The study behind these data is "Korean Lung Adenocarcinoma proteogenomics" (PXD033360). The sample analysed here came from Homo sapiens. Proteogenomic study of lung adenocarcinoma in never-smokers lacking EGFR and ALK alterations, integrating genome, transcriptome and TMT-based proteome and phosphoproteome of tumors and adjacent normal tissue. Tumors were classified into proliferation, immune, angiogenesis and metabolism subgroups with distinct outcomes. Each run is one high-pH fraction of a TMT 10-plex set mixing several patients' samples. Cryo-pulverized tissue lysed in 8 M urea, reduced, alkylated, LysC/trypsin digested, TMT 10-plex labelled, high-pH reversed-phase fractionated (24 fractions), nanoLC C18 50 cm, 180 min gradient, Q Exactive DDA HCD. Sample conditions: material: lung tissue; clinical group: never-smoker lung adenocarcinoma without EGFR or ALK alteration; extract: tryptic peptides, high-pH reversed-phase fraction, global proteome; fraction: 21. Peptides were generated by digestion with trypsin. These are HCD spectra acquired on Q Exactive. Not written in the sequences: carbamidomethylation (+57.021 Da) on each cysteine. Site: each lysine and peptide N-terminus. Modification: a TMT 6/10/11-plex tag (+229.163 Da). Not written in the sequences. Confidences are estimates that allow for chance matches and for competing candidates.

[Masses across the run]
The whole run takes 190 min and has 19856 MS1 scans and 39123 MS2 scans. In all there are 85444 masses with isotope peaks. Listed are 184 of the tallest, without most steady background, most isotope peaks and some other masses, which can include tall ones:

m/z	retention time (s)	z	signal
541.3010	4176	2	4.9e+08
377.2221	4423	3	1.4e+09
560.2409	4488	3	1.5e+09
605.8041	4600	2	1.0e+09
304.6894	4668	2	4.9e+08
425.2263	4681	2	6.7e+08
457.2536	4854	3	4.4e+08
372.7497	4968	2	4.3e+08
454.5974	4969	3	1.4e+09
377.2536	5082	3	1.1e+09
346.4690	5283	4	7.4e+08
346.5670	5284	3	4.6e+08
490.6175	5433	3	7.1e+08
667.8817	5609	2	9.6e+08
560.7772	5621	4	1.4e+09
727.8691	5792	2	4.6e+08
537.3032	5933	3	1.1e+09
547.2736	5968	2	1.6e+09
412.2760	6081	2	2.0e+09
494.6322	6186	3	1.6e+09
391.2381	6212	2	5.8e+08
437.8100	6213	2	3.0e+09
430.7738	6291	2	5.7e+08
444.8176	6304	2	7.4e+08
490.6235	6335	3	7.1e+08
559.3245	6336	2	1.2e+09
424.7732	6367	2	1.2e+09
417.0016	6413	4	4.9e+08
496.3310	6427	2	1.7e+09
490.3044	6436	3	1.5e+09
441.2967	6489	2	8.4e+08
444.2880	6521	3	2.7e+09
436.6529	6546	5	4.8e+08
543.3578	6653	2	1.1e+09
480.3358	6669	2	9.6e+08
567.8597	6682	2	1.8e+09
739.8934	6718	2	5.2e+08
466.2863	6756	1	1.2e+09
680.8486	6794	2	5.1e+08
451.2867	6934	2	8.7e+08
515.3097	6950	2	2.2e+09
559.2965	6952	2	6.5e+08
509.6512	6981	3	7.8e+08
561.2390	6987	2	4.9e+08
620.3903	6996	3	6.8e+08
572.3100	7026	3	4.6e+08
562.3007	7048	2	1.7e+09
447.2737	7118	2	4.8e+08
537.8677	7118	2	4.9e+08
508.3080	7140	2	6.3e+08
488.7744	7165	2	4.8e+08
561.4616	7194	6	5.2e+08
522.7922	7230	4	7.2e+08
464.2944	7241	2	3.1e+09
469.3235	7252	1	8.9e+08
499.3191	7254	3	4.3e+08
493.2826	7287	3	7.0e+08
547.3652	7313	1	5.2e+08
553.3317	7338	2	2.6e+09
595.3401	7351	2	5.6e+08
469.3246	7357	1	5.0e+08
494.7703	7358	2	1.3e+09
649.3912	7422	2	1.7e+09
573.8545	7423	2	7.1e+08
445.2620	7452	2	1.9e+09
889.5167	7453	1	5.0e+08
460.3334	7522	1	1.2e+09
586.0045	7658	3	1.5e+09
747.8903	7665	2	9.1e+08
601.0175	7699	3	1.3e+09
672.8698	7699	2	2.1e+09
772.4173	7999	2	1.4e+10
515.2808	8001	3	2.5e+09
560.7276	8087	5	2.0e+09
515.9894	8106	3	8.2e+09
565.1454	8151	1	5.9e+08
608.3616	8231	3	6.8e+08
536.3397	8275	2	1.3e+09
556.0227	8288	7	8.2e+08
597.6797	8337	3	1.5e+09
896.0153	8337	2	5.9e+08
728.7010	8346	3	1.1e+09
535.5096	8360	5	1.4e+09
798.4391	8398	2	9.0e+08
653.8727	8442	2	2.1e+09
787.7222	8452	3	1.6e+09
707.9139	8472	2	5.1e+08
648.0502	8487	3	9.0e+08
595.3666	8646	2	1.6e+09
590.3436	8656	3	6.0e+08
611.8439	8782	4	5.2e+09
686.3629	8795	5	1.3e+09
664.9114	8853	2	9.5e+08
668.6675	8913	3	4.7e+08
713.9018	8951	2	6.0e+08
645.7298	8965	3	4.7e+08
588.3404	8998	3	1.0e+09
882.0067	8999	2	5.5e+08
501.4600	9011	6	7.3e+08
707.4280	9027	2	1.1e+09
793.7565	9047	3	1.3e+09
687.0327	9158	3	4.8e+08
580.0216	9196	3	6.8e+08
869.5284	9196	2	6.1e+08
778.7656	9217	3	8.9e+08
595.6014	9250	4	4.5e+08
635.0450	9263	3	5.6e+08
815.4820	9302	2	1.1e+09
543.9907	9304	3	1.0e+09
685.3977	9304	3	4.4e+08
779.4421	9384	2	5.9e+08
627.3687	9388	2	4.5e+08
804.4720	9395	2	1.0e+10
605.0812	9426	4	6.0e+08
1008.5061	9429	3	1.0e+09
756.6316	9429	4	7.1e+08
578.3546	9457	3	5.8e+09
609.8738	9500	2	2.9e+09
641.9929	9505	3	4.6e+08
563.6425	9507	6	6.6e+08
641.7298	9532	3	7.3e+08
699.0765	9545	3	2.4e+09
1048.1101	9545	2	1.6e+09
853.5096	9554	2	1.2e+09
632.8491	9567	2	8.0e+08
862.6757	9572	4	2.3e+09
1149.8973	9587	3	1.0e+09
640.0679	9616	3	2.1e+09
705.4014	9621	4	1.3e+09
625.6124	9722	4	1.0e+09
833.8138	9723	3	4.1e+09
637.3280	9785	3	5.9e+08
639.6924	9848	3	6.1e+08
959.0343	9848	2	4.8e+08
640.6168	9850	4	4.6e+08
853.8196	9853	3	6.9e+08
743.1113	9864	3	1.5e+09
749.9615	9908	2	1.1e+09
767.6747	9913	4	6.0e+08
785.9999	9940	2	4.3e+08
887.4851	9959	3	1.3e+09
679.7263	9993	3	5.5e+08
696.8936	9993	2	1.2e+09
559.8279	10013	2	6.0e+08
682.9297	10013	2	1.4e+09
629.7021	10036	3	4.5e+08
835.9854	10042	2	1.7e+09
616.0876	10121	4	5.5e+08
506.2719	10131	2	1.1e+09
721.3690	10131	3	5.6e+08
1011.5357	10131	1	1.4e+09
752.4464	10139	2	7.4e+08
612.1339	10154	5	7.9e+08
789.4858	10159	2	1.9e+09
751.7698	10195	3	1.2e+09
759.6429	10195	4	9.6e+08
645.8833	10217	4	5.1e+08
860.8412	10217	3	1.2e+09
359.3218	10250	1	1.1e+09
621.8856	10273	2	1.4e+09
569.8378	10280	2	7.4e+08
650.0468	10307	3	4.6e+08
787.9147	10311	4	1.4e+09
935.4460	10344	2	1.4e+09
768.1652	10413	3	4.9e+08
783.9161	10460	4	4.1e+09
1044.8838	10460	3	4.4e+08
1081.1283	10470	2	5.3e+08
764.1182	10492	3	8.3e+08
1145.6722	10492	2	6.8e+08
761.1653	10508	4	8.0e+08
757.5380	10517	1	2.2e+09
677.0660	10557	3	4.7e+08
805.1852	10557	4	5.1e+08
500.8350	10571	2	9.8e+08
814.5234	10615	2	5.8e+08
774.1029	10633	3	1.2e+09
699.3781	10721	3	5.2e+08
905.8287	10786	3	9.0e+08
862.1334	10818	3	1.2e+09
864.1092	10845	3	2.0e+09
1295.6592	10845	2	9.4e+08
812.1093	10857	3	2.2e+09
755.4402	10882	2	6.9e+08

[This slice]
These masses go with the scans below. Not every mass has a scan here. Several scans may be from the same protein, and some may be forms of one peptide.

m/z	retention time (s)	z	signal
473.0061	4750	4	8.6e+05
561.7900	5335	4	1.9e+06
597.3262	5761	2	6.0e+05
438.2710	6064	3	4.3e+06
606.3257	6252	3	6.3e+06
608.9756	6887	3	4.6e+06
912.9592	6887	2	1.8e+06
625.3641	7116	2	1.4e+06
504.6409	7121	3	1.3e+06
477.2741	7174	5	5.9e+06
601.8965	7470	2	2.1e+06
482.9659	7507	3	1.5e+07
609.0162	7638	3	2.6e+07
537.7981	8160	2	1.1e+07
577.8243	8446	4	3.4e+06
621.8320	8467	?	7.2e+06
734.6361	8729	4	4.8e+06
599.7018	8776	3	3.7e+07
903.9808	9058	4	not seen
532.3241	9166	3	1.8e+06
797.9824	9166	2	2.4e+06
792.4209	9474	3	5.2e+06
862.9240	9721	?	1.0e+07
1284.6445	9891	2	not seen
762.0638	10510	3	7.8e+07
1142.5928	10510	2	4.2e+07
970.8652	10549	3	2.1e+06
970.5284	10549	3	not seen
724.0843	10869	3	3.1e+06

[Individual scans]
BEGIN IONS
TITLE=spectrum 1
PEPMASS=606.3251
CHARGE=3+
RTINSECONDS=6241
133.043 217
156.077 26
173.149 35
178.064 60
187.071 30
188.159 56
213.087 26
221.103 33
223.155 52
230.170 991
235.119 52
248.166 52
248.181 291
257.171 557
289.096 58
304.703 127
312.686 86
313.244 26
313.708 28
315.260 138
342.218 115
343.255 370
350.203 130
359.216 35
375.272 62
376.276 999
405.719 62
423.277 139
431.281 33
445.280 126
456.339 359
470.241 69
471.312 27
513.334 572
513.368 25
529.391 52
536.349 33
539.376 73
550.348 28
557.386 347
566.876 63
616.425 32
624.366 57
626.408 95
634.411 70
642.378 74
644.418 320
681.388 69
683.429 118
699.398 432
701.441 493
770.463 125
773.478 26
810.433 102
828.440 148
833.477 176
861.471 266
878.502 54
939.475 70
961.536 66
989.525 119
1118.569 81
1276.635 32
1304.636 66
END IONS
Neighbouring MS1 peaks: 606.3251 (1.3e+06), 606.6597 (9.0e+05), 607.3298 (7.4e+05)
Ranking:
1) LLTSGCQEGEHK 0.99
Source protein: 2'-5'-oligoadenylate synthase 3 (OAS3, Q9Y6K5)
Peak annotations:
376.276 → y1+
230.170 → tag ion
513.334 → y2+
257.171 → y2++
701.441 → b5+
699.398 → y4+
343.255 → b1+
456.339 → b2+
557.386 → b3+
644.418 → b4+
861.471 → b6+
133.043 → Imm-C(cam)
833.477 → a6+
828.440 → y5+
315.260 → a1+
350.203 → y4++
989.525 → b7+
683.429 → b5-H2O+
810.433 → y5-H2O+
626.408 → b4-H2O+
312.686 → y3-H2O++
1118.569 → b8+
642.378 → y3+
539.376 → b3-H2O+
939.475 → y6-NH3+
681.388 → y4-H2O+
470.241 → y6-NH3++
961.536 → a7+
1304.636 → b10+
405.719 → y5-H2O++
289.096 → int CQ
624.366 → y3-H2O+
529.391 → a3+
616.425 → a4+
1276.635 → a10+
187.071 → int EG

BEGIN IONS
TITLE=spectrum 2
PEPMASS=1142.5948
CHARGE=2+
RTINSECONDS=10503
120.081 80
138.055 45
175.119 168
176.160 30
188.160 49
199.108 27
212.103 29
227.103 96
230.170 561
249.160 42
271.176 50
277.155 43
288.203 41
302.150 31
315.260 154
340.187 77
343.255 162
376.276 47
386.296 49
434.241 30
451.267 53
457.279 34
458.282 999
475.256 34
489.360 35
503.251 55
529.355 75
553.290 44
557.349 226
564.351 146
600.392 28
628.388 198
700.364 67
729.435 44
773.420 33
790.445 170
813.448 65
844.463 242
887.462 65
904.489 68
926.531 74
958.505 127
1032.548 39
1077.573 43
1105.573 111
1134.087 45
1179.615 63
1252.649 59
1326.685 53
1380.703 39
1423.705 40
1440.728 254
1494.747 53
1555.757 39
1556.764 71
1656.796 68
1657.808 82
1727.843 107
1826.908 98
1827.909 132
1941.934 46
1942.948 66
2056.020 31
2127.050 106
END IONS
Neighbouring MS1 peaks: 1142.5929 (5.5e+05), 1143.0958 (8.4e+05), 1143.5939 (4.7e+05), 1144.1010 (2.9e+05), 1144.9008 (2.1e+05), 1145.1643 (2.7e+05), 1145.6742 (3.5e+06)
Ranking:
1) LDVATDNFFQNPELYIR 0.99
Source protein: DCN1-like protein 1 (DCUN1D1, Q96GG9)
Peak annotations:
458.282 → b2+
230.170 → tag ion
1440.728 → y11+
844.463 → b6+
557.349 → b3+
628.388 → b4+
790.445 → y6+
175.119 → y1+
343.255 → b1+
315.260 → a1+
564.351 → y4+
1827.909 → y15+ isotope
958.505 → b7+
1105.573 → b8+
1727.843 → y14+
1826.908 → y15+
227.103 → int PE
1657.808 → y13+ isotope
120.081 → Imm-F
340.187 → int PEL
529.355 → a3+
1556.764 → y12+ isotope
904.489 → y7+
1656.796 → y13+
1942.948 → y16+ isotope
887.462 → y7-NH3+
1179.615 → y9+
1252.649 → b9+
503.251 → int PELY
1494.747 → b11+
1326.685 → y10+
451.267 → y3+
271.176 → y2-NH3+
1941.934 → y16+
1134.087 → prec-NH3++
729.435 → b5+
1077.573 → a8+
277.155 → int LY
249.160 → int LY-CO
288.203 → y2+
1423.705 → y11-NH3+
1555.757 → y12+
1380.703 → b10+
1032.548 → y8+
773.420 → y6-NH3+
434.241 → y3-NH3+
212.103 → int NP
600.392 → a4+
199.108 → int PE-CO

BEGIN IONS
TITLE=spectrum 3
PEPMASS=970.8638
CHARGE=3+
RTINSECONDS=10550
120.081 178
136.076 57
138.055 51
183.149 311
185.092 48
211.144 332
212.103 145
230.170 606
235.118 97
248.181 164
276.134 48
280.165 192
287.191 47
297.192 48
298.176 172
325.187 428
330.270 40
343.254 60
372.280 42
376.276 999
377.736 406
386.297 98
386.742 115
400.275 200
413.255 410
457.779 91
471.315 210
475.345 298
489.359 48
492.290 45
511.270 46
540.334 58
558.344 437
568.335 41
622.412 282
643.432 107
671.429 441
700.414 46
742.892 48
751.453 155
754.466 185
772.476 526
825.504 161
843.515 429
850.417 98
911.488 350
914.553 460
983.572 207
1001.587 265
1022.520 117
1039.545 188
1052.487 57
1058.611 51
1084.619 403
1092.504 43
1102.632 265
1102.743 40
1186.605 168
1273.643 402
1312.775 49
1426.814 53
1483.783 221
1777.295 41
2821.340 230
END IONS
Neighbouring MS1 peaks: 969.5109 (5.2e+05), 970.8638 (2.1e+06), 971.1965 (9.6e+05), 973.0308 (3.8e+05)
Ranking:
1) GIASLTAASTPLNPLSFQCEFVK via the M+1 peak 0.95
Source protein: Integrator complex subunit 7 (INTS7, Q9NVH2)
Peak annotations:
376.276 → y1+
230.170 → tag ion
772.476 → b6+
914.553 → b8+
671.429 → b5+
558.344 → b4+
843.515 → b7+
325.187 → int PLN
1084.619 → b10-H2O+
1273.643 → y8+
911.488 → y5+
211.144 → int PL
183.149 → int PL-CO
475.345 → y2+
622.412 → y3+
1102.632 → b10+
1001.587 → b9+
1483.783 → y10+
471.315 → b3+
983.572 → b9-H2O+
400.275 → b2+
280.165 → int PLS-H2O
1039.545 → y6+
754.466 → b6-H2O+
120.081 → Imm-F
298.176 → int PLS
1186.605 → y7+
825.504 → b7-H2O+
751.453 → y4+
212.103 → int NP
1022.520 → y6-NH3+
643.432 → a5+
540.334 → b4-H2O+
1426.814 → b13+
1312.775 → b12+
276.134 → int FQ
287.191 → b1+
511.270 → y6-H2O++
372.280 → a2+

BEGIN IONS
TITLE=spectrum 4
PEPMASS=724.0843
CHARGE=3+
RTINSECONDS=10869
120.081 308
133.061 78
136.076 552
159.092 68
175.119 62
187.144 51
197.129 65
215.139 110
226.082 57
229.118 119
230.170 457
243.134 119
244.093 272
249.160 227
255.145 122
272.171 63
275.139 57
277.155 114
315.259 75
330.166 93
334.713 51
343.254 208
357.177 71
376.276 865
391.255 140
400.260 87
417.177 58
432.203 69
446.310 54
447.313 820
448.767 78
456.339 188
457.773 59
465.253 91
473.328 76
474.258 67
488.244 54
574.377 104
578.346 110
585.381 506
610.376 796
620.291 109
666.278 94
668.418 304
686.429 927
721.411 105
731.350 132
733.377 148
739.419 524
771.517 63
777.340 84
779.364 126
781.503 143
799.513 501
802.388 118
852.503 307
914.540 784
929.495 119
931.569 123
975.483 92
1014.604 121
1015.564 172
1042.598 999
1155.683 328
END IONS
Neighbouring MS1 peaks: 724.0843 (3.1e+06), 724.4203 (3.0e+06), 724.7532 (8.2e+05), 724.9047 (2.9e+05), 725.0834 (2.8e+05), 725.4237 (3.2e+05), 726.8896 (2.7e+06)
Ranking:
1) LLETIDQLYLEYAK 0.99
Source protein: Alpha-actinin-1 (ACTN1, P12814)
Peak annotations:
1042.598 → b7+
686.429 → b4+
376.276 → y1+
447.313 → y2+
610.376 → y3+
914.540 → b6+
136.076 → Imm-Y
739.419 → y4+
585.381 → b3+
799.513 → b5+
230.170 → tag ion
1155.683 → b8+
852.503 → y5+
668.418 → b4-H2O+
244.093 → int DQ
249.160 → int LY-CO
343.254 → b1+
456.339 → b2+
1015.564 → y6+
781.503 → b5-H2O+
1014.604 → a7+
229.118 → int ID
243.134 → int LE
277.155 → int LY
215.139 → int TI
721.411 → y4-H2O+
330.166 → int TID
315.259 → a1+
357.177 → int IDQ
197.129 → int TI-H2O
771.517 → a5+
187.144 → int TI-CO

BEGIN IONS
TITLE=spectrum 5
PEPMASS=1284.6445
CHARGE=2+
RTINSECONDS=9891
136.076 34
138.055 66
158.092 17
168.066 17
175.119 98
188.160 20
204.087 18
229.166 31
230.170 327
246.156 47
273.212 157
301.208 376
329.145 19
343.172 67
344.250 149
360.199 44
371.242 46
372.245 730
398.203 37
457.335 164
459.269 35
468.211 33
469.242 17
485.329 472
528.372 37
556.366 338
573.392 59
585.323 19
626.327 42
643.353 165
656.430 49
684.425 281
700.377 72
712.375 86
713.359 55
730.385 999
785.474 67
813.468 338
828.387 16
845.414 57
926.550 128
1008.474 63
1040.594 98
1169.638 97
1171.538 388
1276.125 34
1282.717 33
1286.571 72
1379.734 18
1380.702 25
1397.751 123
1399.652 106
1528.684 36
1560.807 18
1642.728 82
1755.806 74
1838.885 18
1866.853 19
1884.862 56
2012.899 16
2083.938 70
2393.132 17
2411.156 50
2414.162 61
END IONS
Ranking:
1) AAIAQELNELDYYDSPSVNAR 0.99
Source protein: Alpha-actinin-1 (ACTN1, P12814)
Peak annotations:
730.385 → y7+
372.245 → b2+
485.329 → b3+
1171.538 → y10+
301.208 → b1+
556.366 → b4+
813.468 → b6+
230.170 → tag ion
684.425 → b5+
643.353 → y6+
457.335 → a3+
273.212 → a1+
344.250 → a2+
926.550 → b7+
1397.751 → b11+
1399.652 → y12+
1040.594 → b8+
175.119 → y1+
1169.638 → b9+
712.375 → y7-H2O+
1642.728 → y14+
1755.806 → y15+
1286.571 → y11+
343.172 → y3-NH3+
785.474 → a6+
1008.474 → y9+
845.414 → y8+
1884.862 → y16+
713.359 → y7-NH3+
656.430 → a5+
246.156 → y2+
360.199 → y3+
626.327 → y6-NH3+
398.203 → int PSVN
528.372 → a4+
1528.684 → y13+
459.269 → y4+
136.076 → Imm-Y
1276.125 → prec-NH3++
1282.717 → b10+
1866.853 → y16-H2O+
329.145 → int AQE
1838.885 → b14+
1560.807 → b12+
1379.734 → b11-H2O+
158.092 → y1-NH3+
469.242 → int PSVNA
828.387 → y8-NH3+

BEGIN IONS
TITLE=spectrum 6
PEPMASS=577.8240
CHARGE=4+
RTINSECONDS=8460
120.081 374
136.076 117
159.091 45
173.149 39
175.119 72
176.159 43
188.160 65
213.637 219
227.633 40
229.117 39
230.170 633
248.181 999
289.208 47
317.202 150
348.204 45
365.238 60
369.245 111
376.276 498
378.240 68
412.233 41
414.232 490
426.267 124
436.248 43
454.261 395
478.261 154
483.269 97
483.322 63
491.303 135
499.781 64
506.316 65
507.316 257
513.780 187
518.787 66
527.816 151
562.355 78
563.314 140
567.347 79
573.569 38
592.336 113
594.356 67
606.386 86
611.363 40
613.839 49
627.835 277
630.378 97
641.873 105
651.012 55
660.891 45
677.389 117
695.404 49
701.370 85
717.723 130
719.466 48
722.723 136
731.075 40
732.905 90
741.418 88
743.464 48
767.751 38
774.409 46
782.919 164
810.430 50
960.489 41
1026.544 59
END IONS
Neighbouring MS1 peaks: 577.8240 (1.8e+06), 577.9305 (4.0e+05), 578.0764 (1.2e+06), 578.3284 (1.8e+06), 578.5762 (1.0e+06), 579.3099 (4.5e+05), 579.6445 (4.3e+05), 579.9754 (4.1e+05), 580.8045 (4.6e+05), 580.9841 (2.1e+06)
Ranking:
1) RPQTDQAVEFFIRDK 0.99
Source protein: Stromal membrane-associated protein 1 (SMAP1, Q8IYB5)
Peak annotations:
230.170 → tag ion
376.276 → y1+
414.232 → b5++
120.081 → Imm-F
627.835 → b9++
513.780 → b7++
478.261 → b6++
527.816 → y6++
563.314 → b8++
491.303 → y2+
677.389 → y9++
592.336 → y7++
641.873 → y8++
630.378 → y3-NH3+
732.905 → y10-NH3++
741.418 → y10++
701.370 → b10++
594.356 → b3-NH3+
483.322 → b2+
1026.544 → b7+
810.430 → b5-NH3+
695.404 → b4-NH3+
743.464 → y4-NH3+
348.204 → b4-NH3++
229.117 → int VE
573.569 → prec-NH3++++

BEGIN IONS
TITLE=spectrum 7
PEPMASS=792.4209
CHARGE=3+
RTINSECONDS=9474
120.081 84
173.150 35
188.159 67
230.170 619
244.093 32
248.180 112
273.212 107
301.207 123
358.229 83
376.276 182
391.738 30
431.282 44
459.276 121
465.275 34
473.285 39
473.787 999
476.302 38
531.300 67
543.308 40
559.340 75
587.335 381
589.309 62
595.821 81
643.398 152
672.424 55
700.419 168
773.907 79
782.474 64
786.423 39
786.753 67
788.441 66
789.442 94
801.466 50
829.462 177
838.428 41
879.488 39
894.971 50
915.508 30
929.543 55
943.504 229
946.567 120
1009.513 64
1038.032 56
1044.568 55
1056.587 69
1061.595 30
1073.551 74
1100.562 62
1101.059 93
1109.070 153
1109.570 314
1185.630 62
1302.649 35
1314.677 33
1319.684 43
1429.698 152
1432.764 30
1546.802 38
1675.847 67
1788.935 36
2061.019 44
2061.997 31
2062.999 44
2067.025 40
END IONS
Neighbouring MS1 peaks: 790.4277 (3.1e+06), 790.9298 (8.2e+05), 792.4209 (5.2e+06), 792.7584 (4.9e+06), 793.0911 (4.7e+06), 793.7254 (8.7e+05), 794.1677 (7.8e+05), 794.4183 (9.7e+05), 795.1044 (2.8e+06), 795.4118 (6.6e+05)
Ranking:
1) AGTQIENIEEDFRD(-h2o)GLK 0.85
2) something else 0.15
Source protein: Alpha-actinin-1 (ACTN1, P12814)
Peak annotations:
473.787 → y6++
230.170 → tag ion
587.335 → b4+
943.504 → b7+
376.276 → y1+
829.462 → b6+
700.419 → b5+
643.398 → y4+
1429.698 → b11+
301.207 → b1+
459.276 → b3+
946.567 → y6+
273.212 → a1+
120.081 → Imm-F
358.229 → b2+
595.821 → y8++
773.907 → y11++
559.340 → a4+
1056.587 → b8+
531.300 → y7++
1675.847 → y12+
786.753 → prec-NH3+++
782.474 → y5-NH3+
1009.513 → y15++
1185.630 → b9+
1038.032 → y16++
1044.568 → y7-NH3+
929.543 → y6-NH3+
672.424 → a5+
894.971 → y13++
801.466 → a6+
431.282 → a3+
1319.684 → y9+
838.428 → y12++
786.423 → prec-H2O+++
1546.802 → y11+
1788.935 → y13+
1302.649 → y9-NH3+
465.275 → y6-NH3++
1314.677 → b10+
244.093 → int EN
1061.595 → y7+
391.738 → y5-NH3++
915.508 → a7+
1432.764 → y10+

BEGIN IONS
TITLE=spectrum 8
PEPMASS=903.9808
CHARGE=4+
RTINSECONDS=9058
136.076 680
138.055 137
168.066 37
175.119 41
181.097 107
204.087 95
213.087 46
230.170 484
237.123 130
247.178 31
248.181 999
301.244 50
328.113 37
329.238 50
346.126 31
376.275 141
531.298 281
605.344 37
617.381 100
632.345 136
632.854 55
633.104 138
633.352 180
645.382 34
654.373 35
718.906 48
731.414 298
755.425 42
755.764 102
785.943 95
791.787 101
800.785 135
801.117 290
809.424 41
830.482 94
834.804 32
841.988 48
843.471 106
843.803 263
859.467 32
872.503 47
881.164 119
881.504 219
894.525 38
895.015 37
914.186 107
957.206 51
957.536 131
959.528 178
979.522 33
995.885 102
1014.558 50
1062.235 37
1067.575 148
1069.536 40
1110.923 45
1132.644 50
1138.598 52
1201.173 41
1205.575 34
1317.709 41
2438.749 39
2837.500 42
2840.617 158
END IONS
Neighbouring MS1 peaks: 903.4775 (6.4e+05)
Ranking: none found

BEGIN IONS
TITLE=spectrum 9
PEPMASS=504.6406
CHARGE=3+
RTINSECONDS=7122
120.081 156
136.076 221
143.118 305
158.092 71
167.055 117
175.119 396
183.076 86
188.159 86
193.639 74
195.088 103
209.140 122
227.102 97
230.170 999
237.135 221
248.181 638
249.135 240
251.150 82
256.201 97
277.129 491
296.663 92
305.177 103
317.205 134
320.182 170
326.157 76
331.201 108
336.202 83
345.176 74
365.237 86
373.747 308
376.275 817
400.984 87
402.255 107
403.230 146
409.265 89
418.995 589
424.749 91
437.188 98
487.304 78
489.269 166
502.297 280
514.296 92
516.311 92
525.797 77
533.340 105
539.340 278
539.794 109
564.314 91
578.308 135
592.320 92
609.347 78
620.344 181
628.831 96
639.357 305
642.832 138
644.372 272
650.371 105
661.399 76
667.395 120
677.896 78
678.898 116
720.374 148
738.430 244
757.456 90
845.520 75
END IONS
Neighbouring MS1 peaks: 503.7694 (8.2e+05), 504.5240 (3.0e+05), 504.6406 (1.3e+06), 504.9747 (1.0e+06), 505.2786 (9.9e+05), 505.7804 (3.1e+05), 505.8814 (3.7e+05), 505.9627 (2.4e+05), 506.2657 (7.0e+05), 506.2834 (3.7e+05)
Ranking:
1) RFQIAQYK 0.99
Source protein: Thymidine kinase, cytosolic (TK1, P04183)
Peak annotations:
230.170 → tag ion
376.275 → y1+
539.340 → y2+
644.372 → b3-NH3+
738.430 → y4+
136.076 → Imm-Y
120.081 → Imm-F
667.395 → y3+
331.201 → b3++
650.371 → y3-NH3+
533.340 → b2+
516.311 → b2-NH3+
757.456 → b4-NH3+
661.399 → b3+
845.520 → b5+
193.639 → b1++

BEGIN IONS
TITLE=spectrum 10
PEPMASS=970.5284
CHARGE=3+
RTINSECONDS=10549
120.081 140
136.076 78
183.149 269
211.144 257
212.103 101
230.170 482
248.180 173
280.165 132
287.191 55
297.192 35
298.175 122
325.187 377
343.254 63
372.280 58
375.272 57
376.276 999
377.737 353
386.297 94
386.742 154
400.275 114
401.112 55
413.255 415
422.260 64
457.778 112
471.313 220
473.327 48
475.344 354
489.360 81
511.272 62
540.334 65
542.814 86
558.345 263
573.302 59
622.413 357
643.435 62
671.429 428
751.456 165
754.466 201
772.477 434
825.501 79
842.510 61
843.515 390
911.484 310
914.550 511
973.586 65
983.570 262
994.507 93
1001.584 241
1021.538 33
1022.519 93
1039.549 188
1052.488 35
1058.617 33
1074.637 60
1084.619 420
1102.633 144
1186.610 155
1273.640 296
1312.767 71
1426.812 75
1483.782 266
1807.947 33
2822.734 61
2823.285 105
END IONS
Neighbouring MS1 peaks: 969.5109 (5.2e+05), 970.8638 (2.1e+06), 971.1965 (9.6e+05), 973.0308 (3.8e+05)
Ranking:
1) GIASLTAASTPLNPLSFQCEFVK 0.99
Source protein: Integrator complex subunit 7 (INTS7, Q9NVH2)
Peak annotations:
376.276 → y1+
914.550 → b8+
230.170 → tag ion
772.477 → b6+
671.429 → b5+
1084.619 → b10-H2O+
843.515 → b7+
325.187 → int PLN
622.413 → y3+
475.344 → y2+
911.484 → y5+
1273.640 → y8+
183.149 → int PL-CO
1483.782 → y10+
558.345 → b4+
983.570 → b9-H2O+
211.144 → int PL
1001.584 → b9+
471.313 → b3+
754.466 → b6-H2O+
1039.549 → y6+
751.456 → y4+
1186.610 → y7+
1102.633 → b10+
120.081 → Imm-F
280.165 → int PLS-H2O
298.175 → int PLS
400.275 → b2+
212.103 → int NP
1022.519 → y6-NH3+
825.501 → b7-H2O+
1426.812 → b13+
1312.767 → b12+
973.586 → a9+
540.334 → b4-H2O+
511.272 → y6-H2O++
643.435 → a5+
1074.637 → a10+
573.302 → int PLSFQ
372.280 → a2+
287.191 → b1+
1807.947 → y13+
1021.538 → y6-H2O+

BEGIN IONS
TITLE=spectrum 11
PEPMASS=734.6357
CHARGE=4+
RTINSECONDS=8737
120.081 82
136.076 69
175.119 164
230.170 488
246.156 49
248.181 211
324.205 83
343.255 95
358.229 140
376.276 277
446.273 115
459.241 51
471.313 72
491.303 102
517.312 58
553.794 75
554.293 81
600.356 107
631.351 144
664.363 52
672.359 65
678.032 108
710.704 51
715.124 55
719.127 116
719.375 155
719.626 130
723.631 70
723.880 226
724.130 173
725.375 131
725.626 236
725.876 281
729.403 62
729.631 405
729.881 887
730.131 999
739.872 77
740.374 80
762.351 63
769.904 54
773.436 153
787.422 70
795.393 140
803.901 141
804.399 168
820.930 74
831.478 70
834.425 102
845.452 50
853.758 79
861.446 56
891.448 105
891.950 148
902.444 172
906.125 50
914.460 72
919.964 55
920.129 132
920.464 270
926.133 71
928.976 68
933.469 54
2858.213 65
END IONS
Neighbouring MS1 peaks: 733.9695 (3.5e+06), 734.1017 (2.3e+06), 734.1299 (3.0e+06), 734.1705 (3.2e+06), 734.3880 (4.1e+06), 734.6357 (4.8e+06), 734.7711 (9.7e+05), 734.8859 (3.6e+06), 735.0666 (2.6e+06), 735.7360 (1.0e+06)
Ranking: unknown

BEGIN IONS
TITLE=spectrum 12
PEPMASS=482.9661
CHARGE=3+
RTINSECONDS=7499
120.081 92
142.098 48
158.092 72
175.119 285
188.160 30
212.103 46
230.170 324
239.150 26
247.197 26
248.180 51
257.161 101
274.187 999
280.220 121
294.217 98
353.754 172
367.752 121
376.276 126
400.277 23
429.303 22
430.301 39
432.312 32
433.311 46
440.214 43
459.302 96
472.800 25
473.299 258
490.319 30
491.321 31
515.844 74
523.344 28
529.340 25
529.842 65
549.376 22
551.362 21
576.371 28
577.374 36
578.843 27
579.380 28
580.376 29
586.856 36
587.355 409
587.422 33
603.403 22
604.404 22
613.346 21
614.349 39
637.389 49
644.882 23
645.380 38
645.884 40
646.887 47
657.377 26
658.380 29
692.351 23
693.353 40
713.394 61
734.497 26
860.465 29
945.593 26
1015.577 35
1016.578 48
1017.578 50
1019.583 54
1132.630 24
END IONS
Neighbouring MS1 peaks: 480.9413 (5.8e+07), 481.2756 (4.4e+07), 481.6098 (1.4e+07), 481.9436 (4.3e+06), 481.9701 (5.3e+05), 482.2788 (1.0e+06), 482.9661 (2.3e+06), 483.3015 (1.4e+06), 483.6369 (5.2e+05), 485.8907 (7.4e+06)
Ranking:
1) KFPNIDVR 0.99
Source protein: Nck-associated protein 1-like (NCKAP1L, P55160)
Peak annotations:
274.187 → y2+
587.355 → b6++
230.170 → tag ion
175.119 → y1+
473.299 → b4++
367.752 → b2++
257.161 → y2-NH3+
294.217 → b1++
120.081 → Imm-F
158.092 → y1-NH3+
529.842 → b5++
713.394 → y6+
212.103 → int PN
440.214 → int PNID
587.422 → b1+
860.465 → y7+
578.843 → b6-NH3++
945.593 → b4+
734.497 → b2+

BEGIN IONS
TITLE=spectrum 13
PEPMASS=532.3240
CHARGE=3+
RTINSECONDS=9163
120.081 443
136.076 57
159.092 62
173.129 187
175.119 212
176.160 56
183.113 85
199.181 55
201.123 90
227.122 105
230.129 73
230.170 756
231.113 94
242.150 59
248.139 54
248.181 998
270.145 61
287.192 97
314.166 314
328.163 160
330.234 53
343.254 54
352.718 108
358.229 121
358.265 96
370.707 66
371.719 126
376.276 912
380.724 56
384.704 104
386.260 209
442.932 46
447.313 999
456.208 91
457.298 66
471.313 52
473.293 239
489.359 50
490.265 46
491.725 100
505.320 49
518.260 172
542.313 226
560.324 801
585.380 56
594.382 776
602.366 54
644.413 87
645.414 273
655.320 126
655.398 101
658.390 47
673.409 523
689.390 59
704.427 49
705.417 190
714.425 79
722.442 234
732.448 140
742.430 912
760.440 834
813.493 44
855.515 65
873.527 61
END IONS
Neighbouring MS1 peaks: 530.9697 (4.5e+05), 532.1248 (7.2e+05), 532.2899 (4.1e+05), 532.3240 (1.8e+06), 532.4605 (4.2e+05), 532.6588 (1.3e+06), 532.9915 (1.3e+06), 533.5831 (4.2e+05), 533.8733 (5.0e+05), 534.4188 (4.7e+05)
Ranking:
1) GVSSLSIQFAK 0.99
Source protein: F-actin-uncapping protein LRRC16A (CARMIL1, Q5VZK9)
Peak annotations:
447.313 → y2+
742.430 → b6-H2O+
376.276 → y1+
760.440 → b6+
560.324 → b4+
594.382 → y3+
230.170 → tag ion
673.409 → b5+
120.081 → Imm-F
645.414 → a5+
473.293 → b3+
722.442 → y4+
542.313 → b4-H2O+
386.260 → b2+
705.417 → y4-NH3+
173.129 → int SL-CO
732.448 → a6+
655.398 → b5-H2O+
287.192 → b1+
358.265 → a2+
201.123 → int SL
183.113 → int SL-H2O
855.515 → b7-H2O+
873.527 → b7+
242.150 → int IQ
704.427 → y4-H2O+

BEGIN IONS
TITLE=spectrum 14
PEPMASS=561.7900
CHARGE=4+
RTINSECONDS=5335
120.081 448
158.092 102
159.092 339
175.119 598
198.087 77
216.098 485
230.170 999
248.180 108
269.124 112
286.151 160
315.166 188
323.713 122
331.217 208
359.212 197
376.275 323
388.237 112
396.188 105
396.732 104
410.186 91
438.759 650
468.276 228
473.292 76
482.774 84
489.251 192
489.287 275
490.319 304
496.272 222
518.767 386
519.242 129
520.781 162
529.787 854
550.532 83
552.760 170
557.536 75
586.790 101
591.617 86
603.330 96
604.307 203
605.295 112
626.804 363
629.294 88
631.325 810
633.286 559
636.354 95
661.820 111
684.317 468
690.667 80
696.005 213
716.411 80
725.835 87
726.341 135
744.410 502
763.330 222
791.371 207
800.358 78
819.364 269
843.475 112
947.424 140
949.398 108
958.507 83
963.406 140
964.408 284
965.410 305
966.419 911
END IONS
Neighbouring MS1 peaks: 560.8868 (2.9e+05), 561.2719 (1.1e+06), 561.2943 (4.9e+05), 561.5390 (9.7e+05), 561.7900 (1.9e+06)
Ranking:
1) TGTFREDTDDTERNK via the M+1 peak 0.99
Source protein: Ubiquitin carboxyl-terminal hydrolase 8 (USP8, P40818)
Peak annotations:
230.170 → tag ion
438.759 → y5++
684.317 → b10++
120.081 → Imm-F
518.767 → b7++
626.804 → b9++
376.275 → y1+
490.319 → y2+
489.287 → b3+
496.272 → y6++
331.217 → b1+
604.307 → y8++
726.341 → y10++
323.713 → y3++
388.237 → b2+
661.820 → y9++
396.732 → b5++
636.354 → b4+
725.835 → b11-H2O++
473.292 → y2-NH3+

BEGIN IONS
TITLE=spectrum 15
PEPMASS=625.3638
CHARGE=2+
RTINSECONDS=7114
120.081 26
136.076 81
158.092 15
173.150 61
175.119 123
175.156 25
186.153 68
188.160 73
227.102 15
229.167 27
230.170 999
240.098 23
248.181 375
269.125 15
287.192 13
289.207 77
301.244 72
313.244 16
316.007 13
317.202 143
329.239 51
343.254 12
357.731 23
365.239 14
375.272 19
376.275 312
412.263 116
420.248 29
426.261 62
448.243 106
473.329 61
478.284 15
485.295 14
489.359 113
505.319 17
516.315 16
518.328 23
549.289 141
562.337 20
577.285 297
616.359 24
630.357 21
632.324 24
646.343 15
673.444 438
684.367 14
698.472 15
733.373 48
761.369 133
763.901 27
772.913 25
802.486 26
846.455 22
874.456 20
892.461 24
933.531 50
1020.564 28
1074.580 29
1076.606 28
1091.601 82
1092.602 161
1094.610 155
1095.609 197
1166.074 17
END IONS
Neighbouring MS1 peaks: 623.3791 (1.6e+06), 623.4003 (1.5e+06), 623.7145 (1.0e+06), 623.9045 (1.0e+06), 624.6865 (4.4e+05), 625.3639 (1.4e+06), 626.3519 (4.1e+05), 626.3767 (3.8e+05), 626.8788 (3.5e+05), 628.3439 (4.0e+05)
Ranking:
1) SMEPSLK 0.98
Source protein: Nck-associated protein 1-like (NCKAP1L, P55160)
Peak annotations:
230.170 → tag ion
673.444 → y4+
376.275 → y1+
577.285 → b3+
317.202 → b1+
549.289 → a3+
761.369 → b5+
489.359 → y2+
448.243 → b2+
289.207 → a1+
933.531 → y6+
733.373 → a5+
420.248 → a2+
802.486 → y5+
616.359 → prec-H2O++
846.455 → a6+
874.456 → b6+

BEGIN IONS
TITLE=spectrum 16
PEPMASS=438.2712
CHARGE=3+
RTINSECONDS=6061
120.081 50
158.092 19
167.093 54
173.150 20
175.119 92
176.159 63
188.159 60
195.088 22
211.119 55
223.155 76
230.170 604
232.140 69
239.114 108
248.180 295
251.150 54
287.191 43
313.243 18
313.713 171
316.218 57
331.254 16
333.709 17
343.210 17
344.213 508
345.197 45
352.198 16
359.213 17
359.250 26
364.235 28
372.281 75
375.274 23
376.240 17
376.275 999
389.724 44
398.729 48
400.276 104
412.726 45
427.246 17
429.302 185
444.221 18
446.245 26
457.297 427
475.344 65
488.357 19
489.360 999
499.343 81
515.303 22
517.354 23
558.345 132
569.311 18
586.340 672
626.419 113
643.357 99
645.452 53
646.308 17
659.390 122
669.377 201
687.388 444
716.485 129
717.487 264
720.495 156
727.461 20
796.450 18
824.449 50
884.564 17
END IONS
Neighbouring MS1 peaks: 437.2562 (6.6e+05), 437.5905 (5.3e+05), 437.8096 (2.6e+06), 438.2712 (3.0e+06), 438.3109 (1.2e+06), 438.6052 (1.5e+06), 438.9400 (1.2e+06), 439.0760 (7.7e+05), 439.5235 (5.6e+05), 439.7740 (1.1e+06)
Ranking:
1) NIETHLK 0.99
Source protein: Nck-associated protein 1-like (NCKAP1L, P55160)
Peak annotations:
376.275 → y1+
489.360 → y2+
586.340 → b3+
230.170 → tag ion
344.213 → b1+
687.388 → b4+
457.297 → b2+
669.377 → b4-H2O+
429.302 → a2+
313.713 → y3++
558.345 → a3+
659.390 → a4+
626.419 → y3+
239.114 → int TH
223.155 → int HL-CO
316.218 → a1+
211.119 → int TH-CO
251.150 → int HL
824.449 → b5+
412.726 → b5++
364.235 → y4++
359.250 → y1-NH3+
727.461 → y4+
569.311 → b3-NH3+
796.450 → a5+
352.198 → int THL

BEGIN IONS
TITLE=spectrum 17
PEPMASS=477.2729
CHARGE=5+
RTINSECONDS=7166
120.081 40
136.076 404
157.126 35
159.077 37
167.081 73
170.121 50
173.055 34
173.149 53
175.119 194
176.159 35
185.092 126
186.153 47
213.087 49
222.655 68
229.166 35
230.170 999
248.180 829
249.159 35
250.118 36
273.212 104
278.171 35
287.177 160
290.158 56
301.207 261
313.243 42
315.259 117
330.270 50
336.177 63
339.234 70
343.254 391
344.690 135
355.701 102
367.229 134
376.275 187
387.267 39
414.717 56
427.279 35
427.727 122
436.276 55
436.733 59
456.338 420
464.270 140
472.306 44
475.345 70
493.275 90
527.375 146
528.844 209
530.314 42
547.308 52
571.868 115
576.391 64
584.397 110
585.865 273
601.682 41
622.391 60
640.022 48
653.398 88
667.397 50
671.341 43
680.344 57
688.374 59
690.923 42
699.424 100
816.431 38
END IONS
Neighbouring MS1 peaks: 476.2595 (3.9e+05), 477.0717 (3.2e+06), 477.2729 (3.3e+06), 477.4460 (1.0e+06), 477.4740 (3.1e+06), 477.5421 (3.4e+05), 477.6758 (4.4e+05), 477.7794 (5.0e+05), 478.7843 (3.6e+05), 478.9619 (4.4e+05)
Ranking:
1) ILAGDKNYITM(ox)DELRR 0.90
Source protein: Alpha-actinin-1 (ACTN1, P12814)
Peak annotations:
230.170 → tag ion
456.338 → b2+
136.076 → Imm-Y
343.254 → b1+
585.865 → b7++
528.844 → b6++
175.119 → y1+
287.177 → y4++
527.375 → b3+
344.690 → y5++
315.259 → a1+
584.397 → b4+
699.424 → b5+
222.655 → y3++
336.177 → y5-NH3++
688.374 → y5+
667.397 → b8++
671.341 → y5-NH3+
530.314 → int GDK
427.279 → y3-NH3+
278.171 → y4-H2O++

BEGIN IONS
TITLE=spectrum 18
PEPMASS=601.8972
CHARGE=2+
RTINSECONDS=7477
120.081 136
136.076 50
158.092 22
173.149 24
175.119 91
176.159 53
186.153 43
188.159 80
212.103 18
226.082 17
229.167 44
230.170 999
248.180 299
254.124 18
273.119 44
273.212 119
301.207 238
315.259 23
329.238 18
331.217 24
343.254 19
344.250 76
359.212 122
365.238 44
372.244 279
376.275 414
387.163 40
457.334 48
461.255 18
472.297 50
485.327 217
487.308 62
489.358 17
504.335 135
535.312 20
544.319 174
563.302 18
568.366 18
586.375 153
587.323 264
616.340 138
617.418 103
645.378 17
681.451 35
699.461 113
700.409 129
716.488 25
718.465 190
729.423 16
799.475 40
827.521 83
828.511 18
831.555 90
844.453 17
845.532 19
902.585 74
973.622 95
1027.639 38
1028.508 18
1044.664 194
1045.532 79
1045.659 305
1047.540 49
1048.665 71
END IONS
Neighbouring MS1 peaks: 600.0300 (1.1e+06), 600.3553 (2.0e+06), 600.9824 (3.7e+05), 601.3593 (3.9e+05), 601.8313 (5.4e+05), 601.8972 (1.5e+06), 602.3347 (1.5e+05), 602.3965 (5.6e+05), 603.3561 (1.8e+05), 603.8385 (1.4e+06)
Ranking:
1) AAITLQK 0.99
Source protein: SID1 transmembrane family member 1 (SIDT1, Q9NXL6)
Peak annotations:
230.170 → tag ion
376.275 → y1+
372.244 → b2+
301.207 → b1+
485.327 → b3+
718.465 → y4+
586.375 → b4+
504.335 → y2+
273.212 → a1+
699.461 → b5+
617.418 → y3+
831.555 → y5+
827.521 → b6+
344.250 → a2+
902.585 → y6+
487.308 → y2-NH3+
457.334 → a3+
681.451 → b5-H2O+
568.366 → b4-H2O+

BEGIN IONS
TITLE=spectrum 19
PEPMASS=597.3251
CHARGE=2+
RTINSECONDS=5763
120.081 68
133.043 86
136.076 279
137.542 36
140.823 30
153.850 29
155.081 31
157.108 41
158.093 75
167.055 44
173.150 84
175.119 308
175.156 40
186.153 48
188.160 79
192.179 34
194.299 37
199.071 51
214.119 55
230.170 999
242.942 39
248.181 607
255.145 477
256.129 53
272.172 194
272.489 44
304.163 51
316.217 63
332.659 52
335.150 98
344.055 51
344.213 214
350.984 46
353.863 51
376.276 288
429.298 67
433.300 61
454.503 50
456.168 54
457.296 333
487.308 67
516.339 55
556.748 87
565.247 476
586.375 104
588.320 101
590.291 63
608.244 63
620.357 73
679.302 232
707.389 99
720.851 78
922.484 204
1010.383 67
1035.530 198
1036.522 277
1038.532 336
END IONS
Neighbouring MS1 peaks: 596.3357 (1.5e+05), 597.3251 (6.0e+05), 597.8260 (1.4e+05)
Ranking:
1) NLYSTNPR 0.80
2) something else 0.20
Source protein: Low-density lipoprotein receptor-related protein 2 (LRP2, P98164), if the peptide is right
Peak annotations:
230.170 → tag ion
255.145 → y2-NH3+
457.296 → b2+
175.119 → y1+
136.076 → Imm-Y
344.213 → b1+
922.484 → b6+
272.172 → y2+
588.320 → prec-H2O++
707.389 → b4+
158.093 → y1-NH3+
620.357 → b3+
429.298 → a2+
316.217 → a1+
157.108 → y1-H2O+

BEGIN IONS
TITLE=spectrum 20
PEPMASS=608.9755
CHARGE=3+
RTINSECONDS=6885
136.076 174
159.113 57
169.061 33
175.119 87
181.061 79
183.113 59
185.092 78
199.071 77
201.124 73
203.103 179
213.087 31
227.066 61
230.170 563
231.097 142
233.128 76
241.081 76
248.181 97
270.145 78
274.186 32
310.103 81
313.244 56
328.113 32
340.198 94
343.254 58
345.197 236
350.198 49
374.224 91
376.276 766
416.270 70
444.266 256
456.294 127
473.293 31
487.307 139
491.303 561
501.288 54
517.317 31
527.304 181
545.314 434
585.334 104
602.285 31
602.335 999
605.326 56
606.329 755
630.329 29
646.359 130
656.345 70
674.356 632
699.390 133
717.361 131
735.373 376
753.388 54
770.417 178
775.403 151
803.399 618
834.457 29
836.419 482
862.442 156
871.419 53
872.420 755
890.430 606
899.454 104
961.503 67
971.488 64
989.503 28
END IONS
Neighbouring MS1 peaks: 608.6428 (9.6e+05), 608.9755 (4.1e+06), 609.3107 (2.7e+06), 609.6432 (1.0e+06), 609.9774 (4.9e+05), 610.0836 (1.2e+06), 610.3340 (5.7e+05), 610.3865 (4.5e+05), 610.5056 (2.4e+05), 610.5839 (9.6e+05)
Ranking:
1) DVTEESVTEDDK 0.99
Source protein: Overexpressed in colon carcinoma 1 protein (OCC1, Q8TAD7)
Peak annotations:
376.276 → y1+
606.329 → y3+
872.420 → b6-H2O+
674.356 → b4+
803.399 → b5+
890.430 → b6+
230.170 → tag ion
491.303 → y2+
836.419 → y5+
545.314 → b3+
735.373 → y4+
444.266 → b2+
345.197 → b1+
527.304 → b3-H2O+
203.103 → int TE-CO
862.442 → a6+
775.403 → a5+
231.097 → int TE
717.361 → y4-H2O+
646.359 → a4+
201.124 → int VT
656.345 → b4-H2O+
416.270 → a2+
961.503 → a7+
971.488 → b7-H2O+
183.113 → int VT-H2O
517.317 → a3+
213.087 → int TE-H2O
473.293 → y2-H2O+
989.503 → b7+

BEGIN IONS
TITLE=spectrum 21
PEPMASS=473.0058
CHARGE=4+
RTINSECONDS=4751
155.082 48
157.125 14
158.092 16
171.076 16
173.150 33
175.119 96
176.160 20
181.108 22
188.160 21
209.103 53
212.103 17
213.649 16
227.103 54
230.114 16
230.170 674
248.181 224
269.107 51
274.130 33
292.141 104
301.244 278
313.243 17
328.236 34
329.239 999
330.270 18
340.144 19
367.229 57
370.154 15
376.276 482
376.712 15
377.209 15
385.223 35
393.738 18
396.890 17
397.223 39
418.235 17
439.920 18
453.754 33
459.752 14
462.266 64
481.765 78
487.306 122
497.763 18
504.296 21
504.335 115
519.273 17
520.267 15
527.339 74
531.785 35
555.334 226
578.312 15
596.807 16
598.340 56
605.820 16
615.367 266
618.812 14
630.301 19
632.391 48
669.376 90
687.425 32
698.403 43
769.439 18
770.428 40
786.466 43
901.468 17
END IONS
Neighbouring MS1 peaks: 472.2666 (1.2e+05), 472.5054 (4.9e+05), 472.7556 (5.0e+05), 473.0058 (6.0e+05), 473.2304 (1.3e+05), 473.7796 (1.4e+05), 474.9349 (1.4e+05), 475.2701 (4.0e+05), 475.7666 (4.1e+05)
Ranking:
1) VPENTMHAM(ox)QQK via the M+1 peak 0.70
2) VPENTM(ox)HAMQQK via the M+1 peak 0.20
The peaks do not settle the modification site.
Source protein: Alpha-actinin-1 (ACTN1, P12814)
Peak annotations, assuming the first:
329.239 → b1+
230.170 → tag ion
376.276 → y1+
301.244 → a1+
615.367 → y3-NH3+
555.334 → b3+
487.306 → y2-NH3+
504.335 → y2+
669.376 → b4+
527.339 → a3+
227.103 → int PE
209.103 → int HA
269.107 → int MH
632.391 → y3+
786.466 → y5-CH4SO+
770.428 → b5+
181.108 → int HA-CO
340.144 → int MHA
901.468 → b6+
370.154 → int TMH

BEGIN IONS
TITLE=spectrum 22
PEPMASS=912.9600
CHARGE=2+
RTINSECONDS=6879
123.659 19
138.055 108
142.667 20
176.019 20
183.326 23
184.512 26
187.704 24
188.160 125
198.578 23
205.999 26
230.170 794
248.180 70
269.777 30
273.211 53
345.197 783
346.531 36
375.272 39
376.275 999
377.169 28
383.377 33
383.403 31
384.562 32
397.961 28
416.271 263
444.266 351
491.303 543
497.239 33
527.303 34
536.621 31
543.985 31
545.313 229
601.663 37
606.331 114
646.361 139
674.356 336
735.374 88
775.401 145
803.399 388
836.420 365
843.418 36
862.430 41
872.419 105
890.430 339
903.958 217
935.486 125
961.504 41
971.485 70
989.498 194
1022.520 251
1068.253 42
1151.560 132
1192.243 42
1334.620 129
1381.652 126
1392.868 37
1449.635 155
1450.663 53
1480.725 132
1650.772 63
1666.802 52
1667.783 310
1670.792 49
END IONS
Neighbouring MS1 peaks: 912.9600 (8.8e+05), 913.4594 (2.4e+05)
Same neutral mass as scan 20, in a different charge state and at about the same time. The peaks in common include that scan's b5+, b6+, b7+, y1+, y2+, y3+, y4+ and y5+.
Ranking:
1) DVTEESVTEDDK 0.99
Source protein: Overexpressed in colon carcinoma 1 protein (OCC1, Q8TAD7)
Peak annotations:
376.275 → y1+
230.170 → tag ion
345.197 → b1+
491.303 → y2+
803.399 → b5+
836.420 → y5+
444.266 → b2+
890.430 → b6+
674.356 → b4+
416.271 → a2+
1022.520 → y7+
545.313 → b3+
903.958 → prec-H2O++
989.498 → b7+
1449.635 → b11+
775.401 → a5+
646.361 → a4+
1151.560 → y8+
1480.725 → y11+
1334.620 → b10+
1381.652 → y10+
935.486 → y6+
606.331 → y3+
872.419 → b6-H2O+
735.374 → y4+
971.485 → b7-H2O+
862.430 → a6+
961.504 → a7+
527.303 → b3-H2O+

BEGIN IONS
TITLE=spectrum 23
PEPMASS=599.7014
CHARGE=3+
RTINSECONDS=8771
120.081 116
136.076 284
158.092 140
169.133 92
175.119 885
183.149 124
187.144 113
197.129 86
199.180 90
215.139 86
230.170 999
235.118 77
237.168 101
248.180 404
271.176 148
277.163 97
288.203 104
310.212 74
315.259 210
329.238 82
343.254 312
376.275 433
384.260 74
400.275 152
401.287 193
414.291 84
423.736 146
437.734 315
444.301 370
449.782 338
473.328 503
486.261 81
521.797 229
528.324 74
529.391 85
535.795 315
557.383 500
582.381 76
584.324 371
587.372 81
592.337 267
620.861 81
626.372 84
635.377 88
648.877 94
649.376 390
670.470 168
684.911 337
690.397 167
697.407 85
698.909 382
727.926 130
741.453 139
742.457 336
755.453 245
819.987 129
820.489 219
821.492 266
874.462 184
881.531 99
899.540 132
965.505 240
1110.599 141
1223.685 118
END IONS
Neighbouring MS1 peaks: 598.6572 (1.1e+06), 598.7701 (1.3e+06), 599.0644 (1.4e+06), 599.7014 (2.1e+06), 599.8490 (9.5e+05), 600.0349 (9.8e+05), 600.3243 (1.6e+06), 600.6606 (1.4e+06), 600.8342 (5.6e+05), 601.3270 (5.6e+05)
Ranking:
1) LTILNDRGQGVLIR 0.99
Source protein: Nck-associated protein 1-like (NCKAP1L, P55160)
Peak annotations:
230.170 → tag ion
175.119 → y1+
557.383 → b3+
649.376 → b10++
698.909 → b11++
444.301 → b2+
449.782 → y8++
742.457 → y7+
343.254 → b1+
755.453 → b12++
315.259 → a1+
401.287 → y3+
670.470 → b4+
690.397 → b11-NH3++
271.176 → y2-NH3+
1110.599 → y10-NH3+
158.092 → y1-NH3+
899.540 → b6+
727.926 → y13++
1223.685 → b9-NH3+
187.144 → int TI-CO
288.203 → y2+
881.531 → b6-H2O+
197.129 → int TI-H2O
215.139 → int TI
529.391 → a3+
620.861 → b9++
528.324 → b7++
384.260 → y3-NH3+

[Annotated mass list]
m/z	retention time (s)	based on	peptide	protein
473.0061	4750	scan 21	VPENTMHAM(ox)QQK via the M+1 peak (site uncertain)	ACTN1
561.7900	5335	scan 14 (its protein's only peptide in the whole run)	TGTFREDTDDTERNK via the M+1 peak	USP8 (rests on one peptide)
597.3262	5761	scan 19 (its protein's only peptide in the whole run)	NLYSTNPR (uncertain)	LRP2, if the peptide is right (rests on one peptide)
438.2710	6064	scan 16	NIETHLK	NCKAP1L
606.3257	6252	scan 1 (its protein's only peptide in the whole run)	LLTSGCQEGEHK	OAS3 (rests on one peptide)
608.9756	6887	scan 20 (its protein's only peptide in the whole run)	DVTEESVTEDDK	OCC1 (rests on one peptide)
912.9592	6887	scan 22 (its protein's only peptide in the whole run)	DVTEESVTEDDK	OCC1 (rests on one peptide)
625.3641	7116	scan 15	SMEPSLK	NCKAP1L
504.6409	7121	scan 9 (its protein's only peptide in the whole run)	RFQIAQYK	TK1 (rests on one peptide)
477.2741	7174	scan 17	ILAGDKNYITM(ox)DELRR	ACTN1
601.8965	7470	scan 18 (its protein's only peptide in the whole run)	AAITLQK	SIDT1 (rests on one peptide)
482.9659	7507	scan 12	KFPNIDVR	NCKAP1L
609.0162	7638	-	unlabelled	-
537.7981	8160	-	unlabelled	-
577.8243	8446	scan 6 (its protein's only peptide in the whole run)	RPQTDQAVEFFIRDK	SMAP1 (rests on one peptide)
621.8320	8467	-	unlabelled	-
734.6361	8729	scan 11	unlabelled	-
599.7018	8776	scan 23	LTILNDRGQGVLIR	NCKAP1L
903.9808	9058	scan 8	unlabelled	-
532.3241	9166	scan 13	GVSSLSIQFAK	CARMIL1
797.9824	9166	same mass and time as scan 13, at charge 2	GVSSLSIQFAK	CARMIL1
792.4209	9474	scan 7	AGTQIENIEEDFRD(-h2o)GLK	ACTN1
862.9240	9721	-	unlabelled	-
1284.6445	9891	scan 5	AAIAQELNELDYYDSPSVNAR	ACTN1
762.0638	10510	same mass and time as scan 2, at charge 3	LDVATDNFFQNPELYIR	DCUN1D1
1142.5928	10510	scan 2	LDVATDNFFQNPELYIR	DCUN1D1
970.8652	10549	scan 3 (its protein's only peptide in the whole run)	GIASLTAASTPLNPLSFQCEFVK via the M+1 peak	INTS7 (rests on one peptide)
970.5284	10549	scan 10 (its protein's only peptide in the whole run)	GIASLTAASTPLNPLSFQCEFVK	INTS7 (rests on one peptide)
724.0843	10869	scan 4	LLETIDQLYLEYAK	ACTN1

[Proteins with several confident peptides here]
- Scans 4, 5, 7, 17 and 21: 5 peptides of Alpha-actinin-1 (ACTN1, P12814). These scans cover residues 48-64, 301-312, 455-475, 503-516 and 835-850 of its 892 residues.
- Scans 12, 15, 16 and 23: 4 peptides of Nck-associated protein 1-like (NCKAP1L, P55160). These scans cover residues 15-28, 50-56, 61-68 and 1051-1057 of its 1127 residues.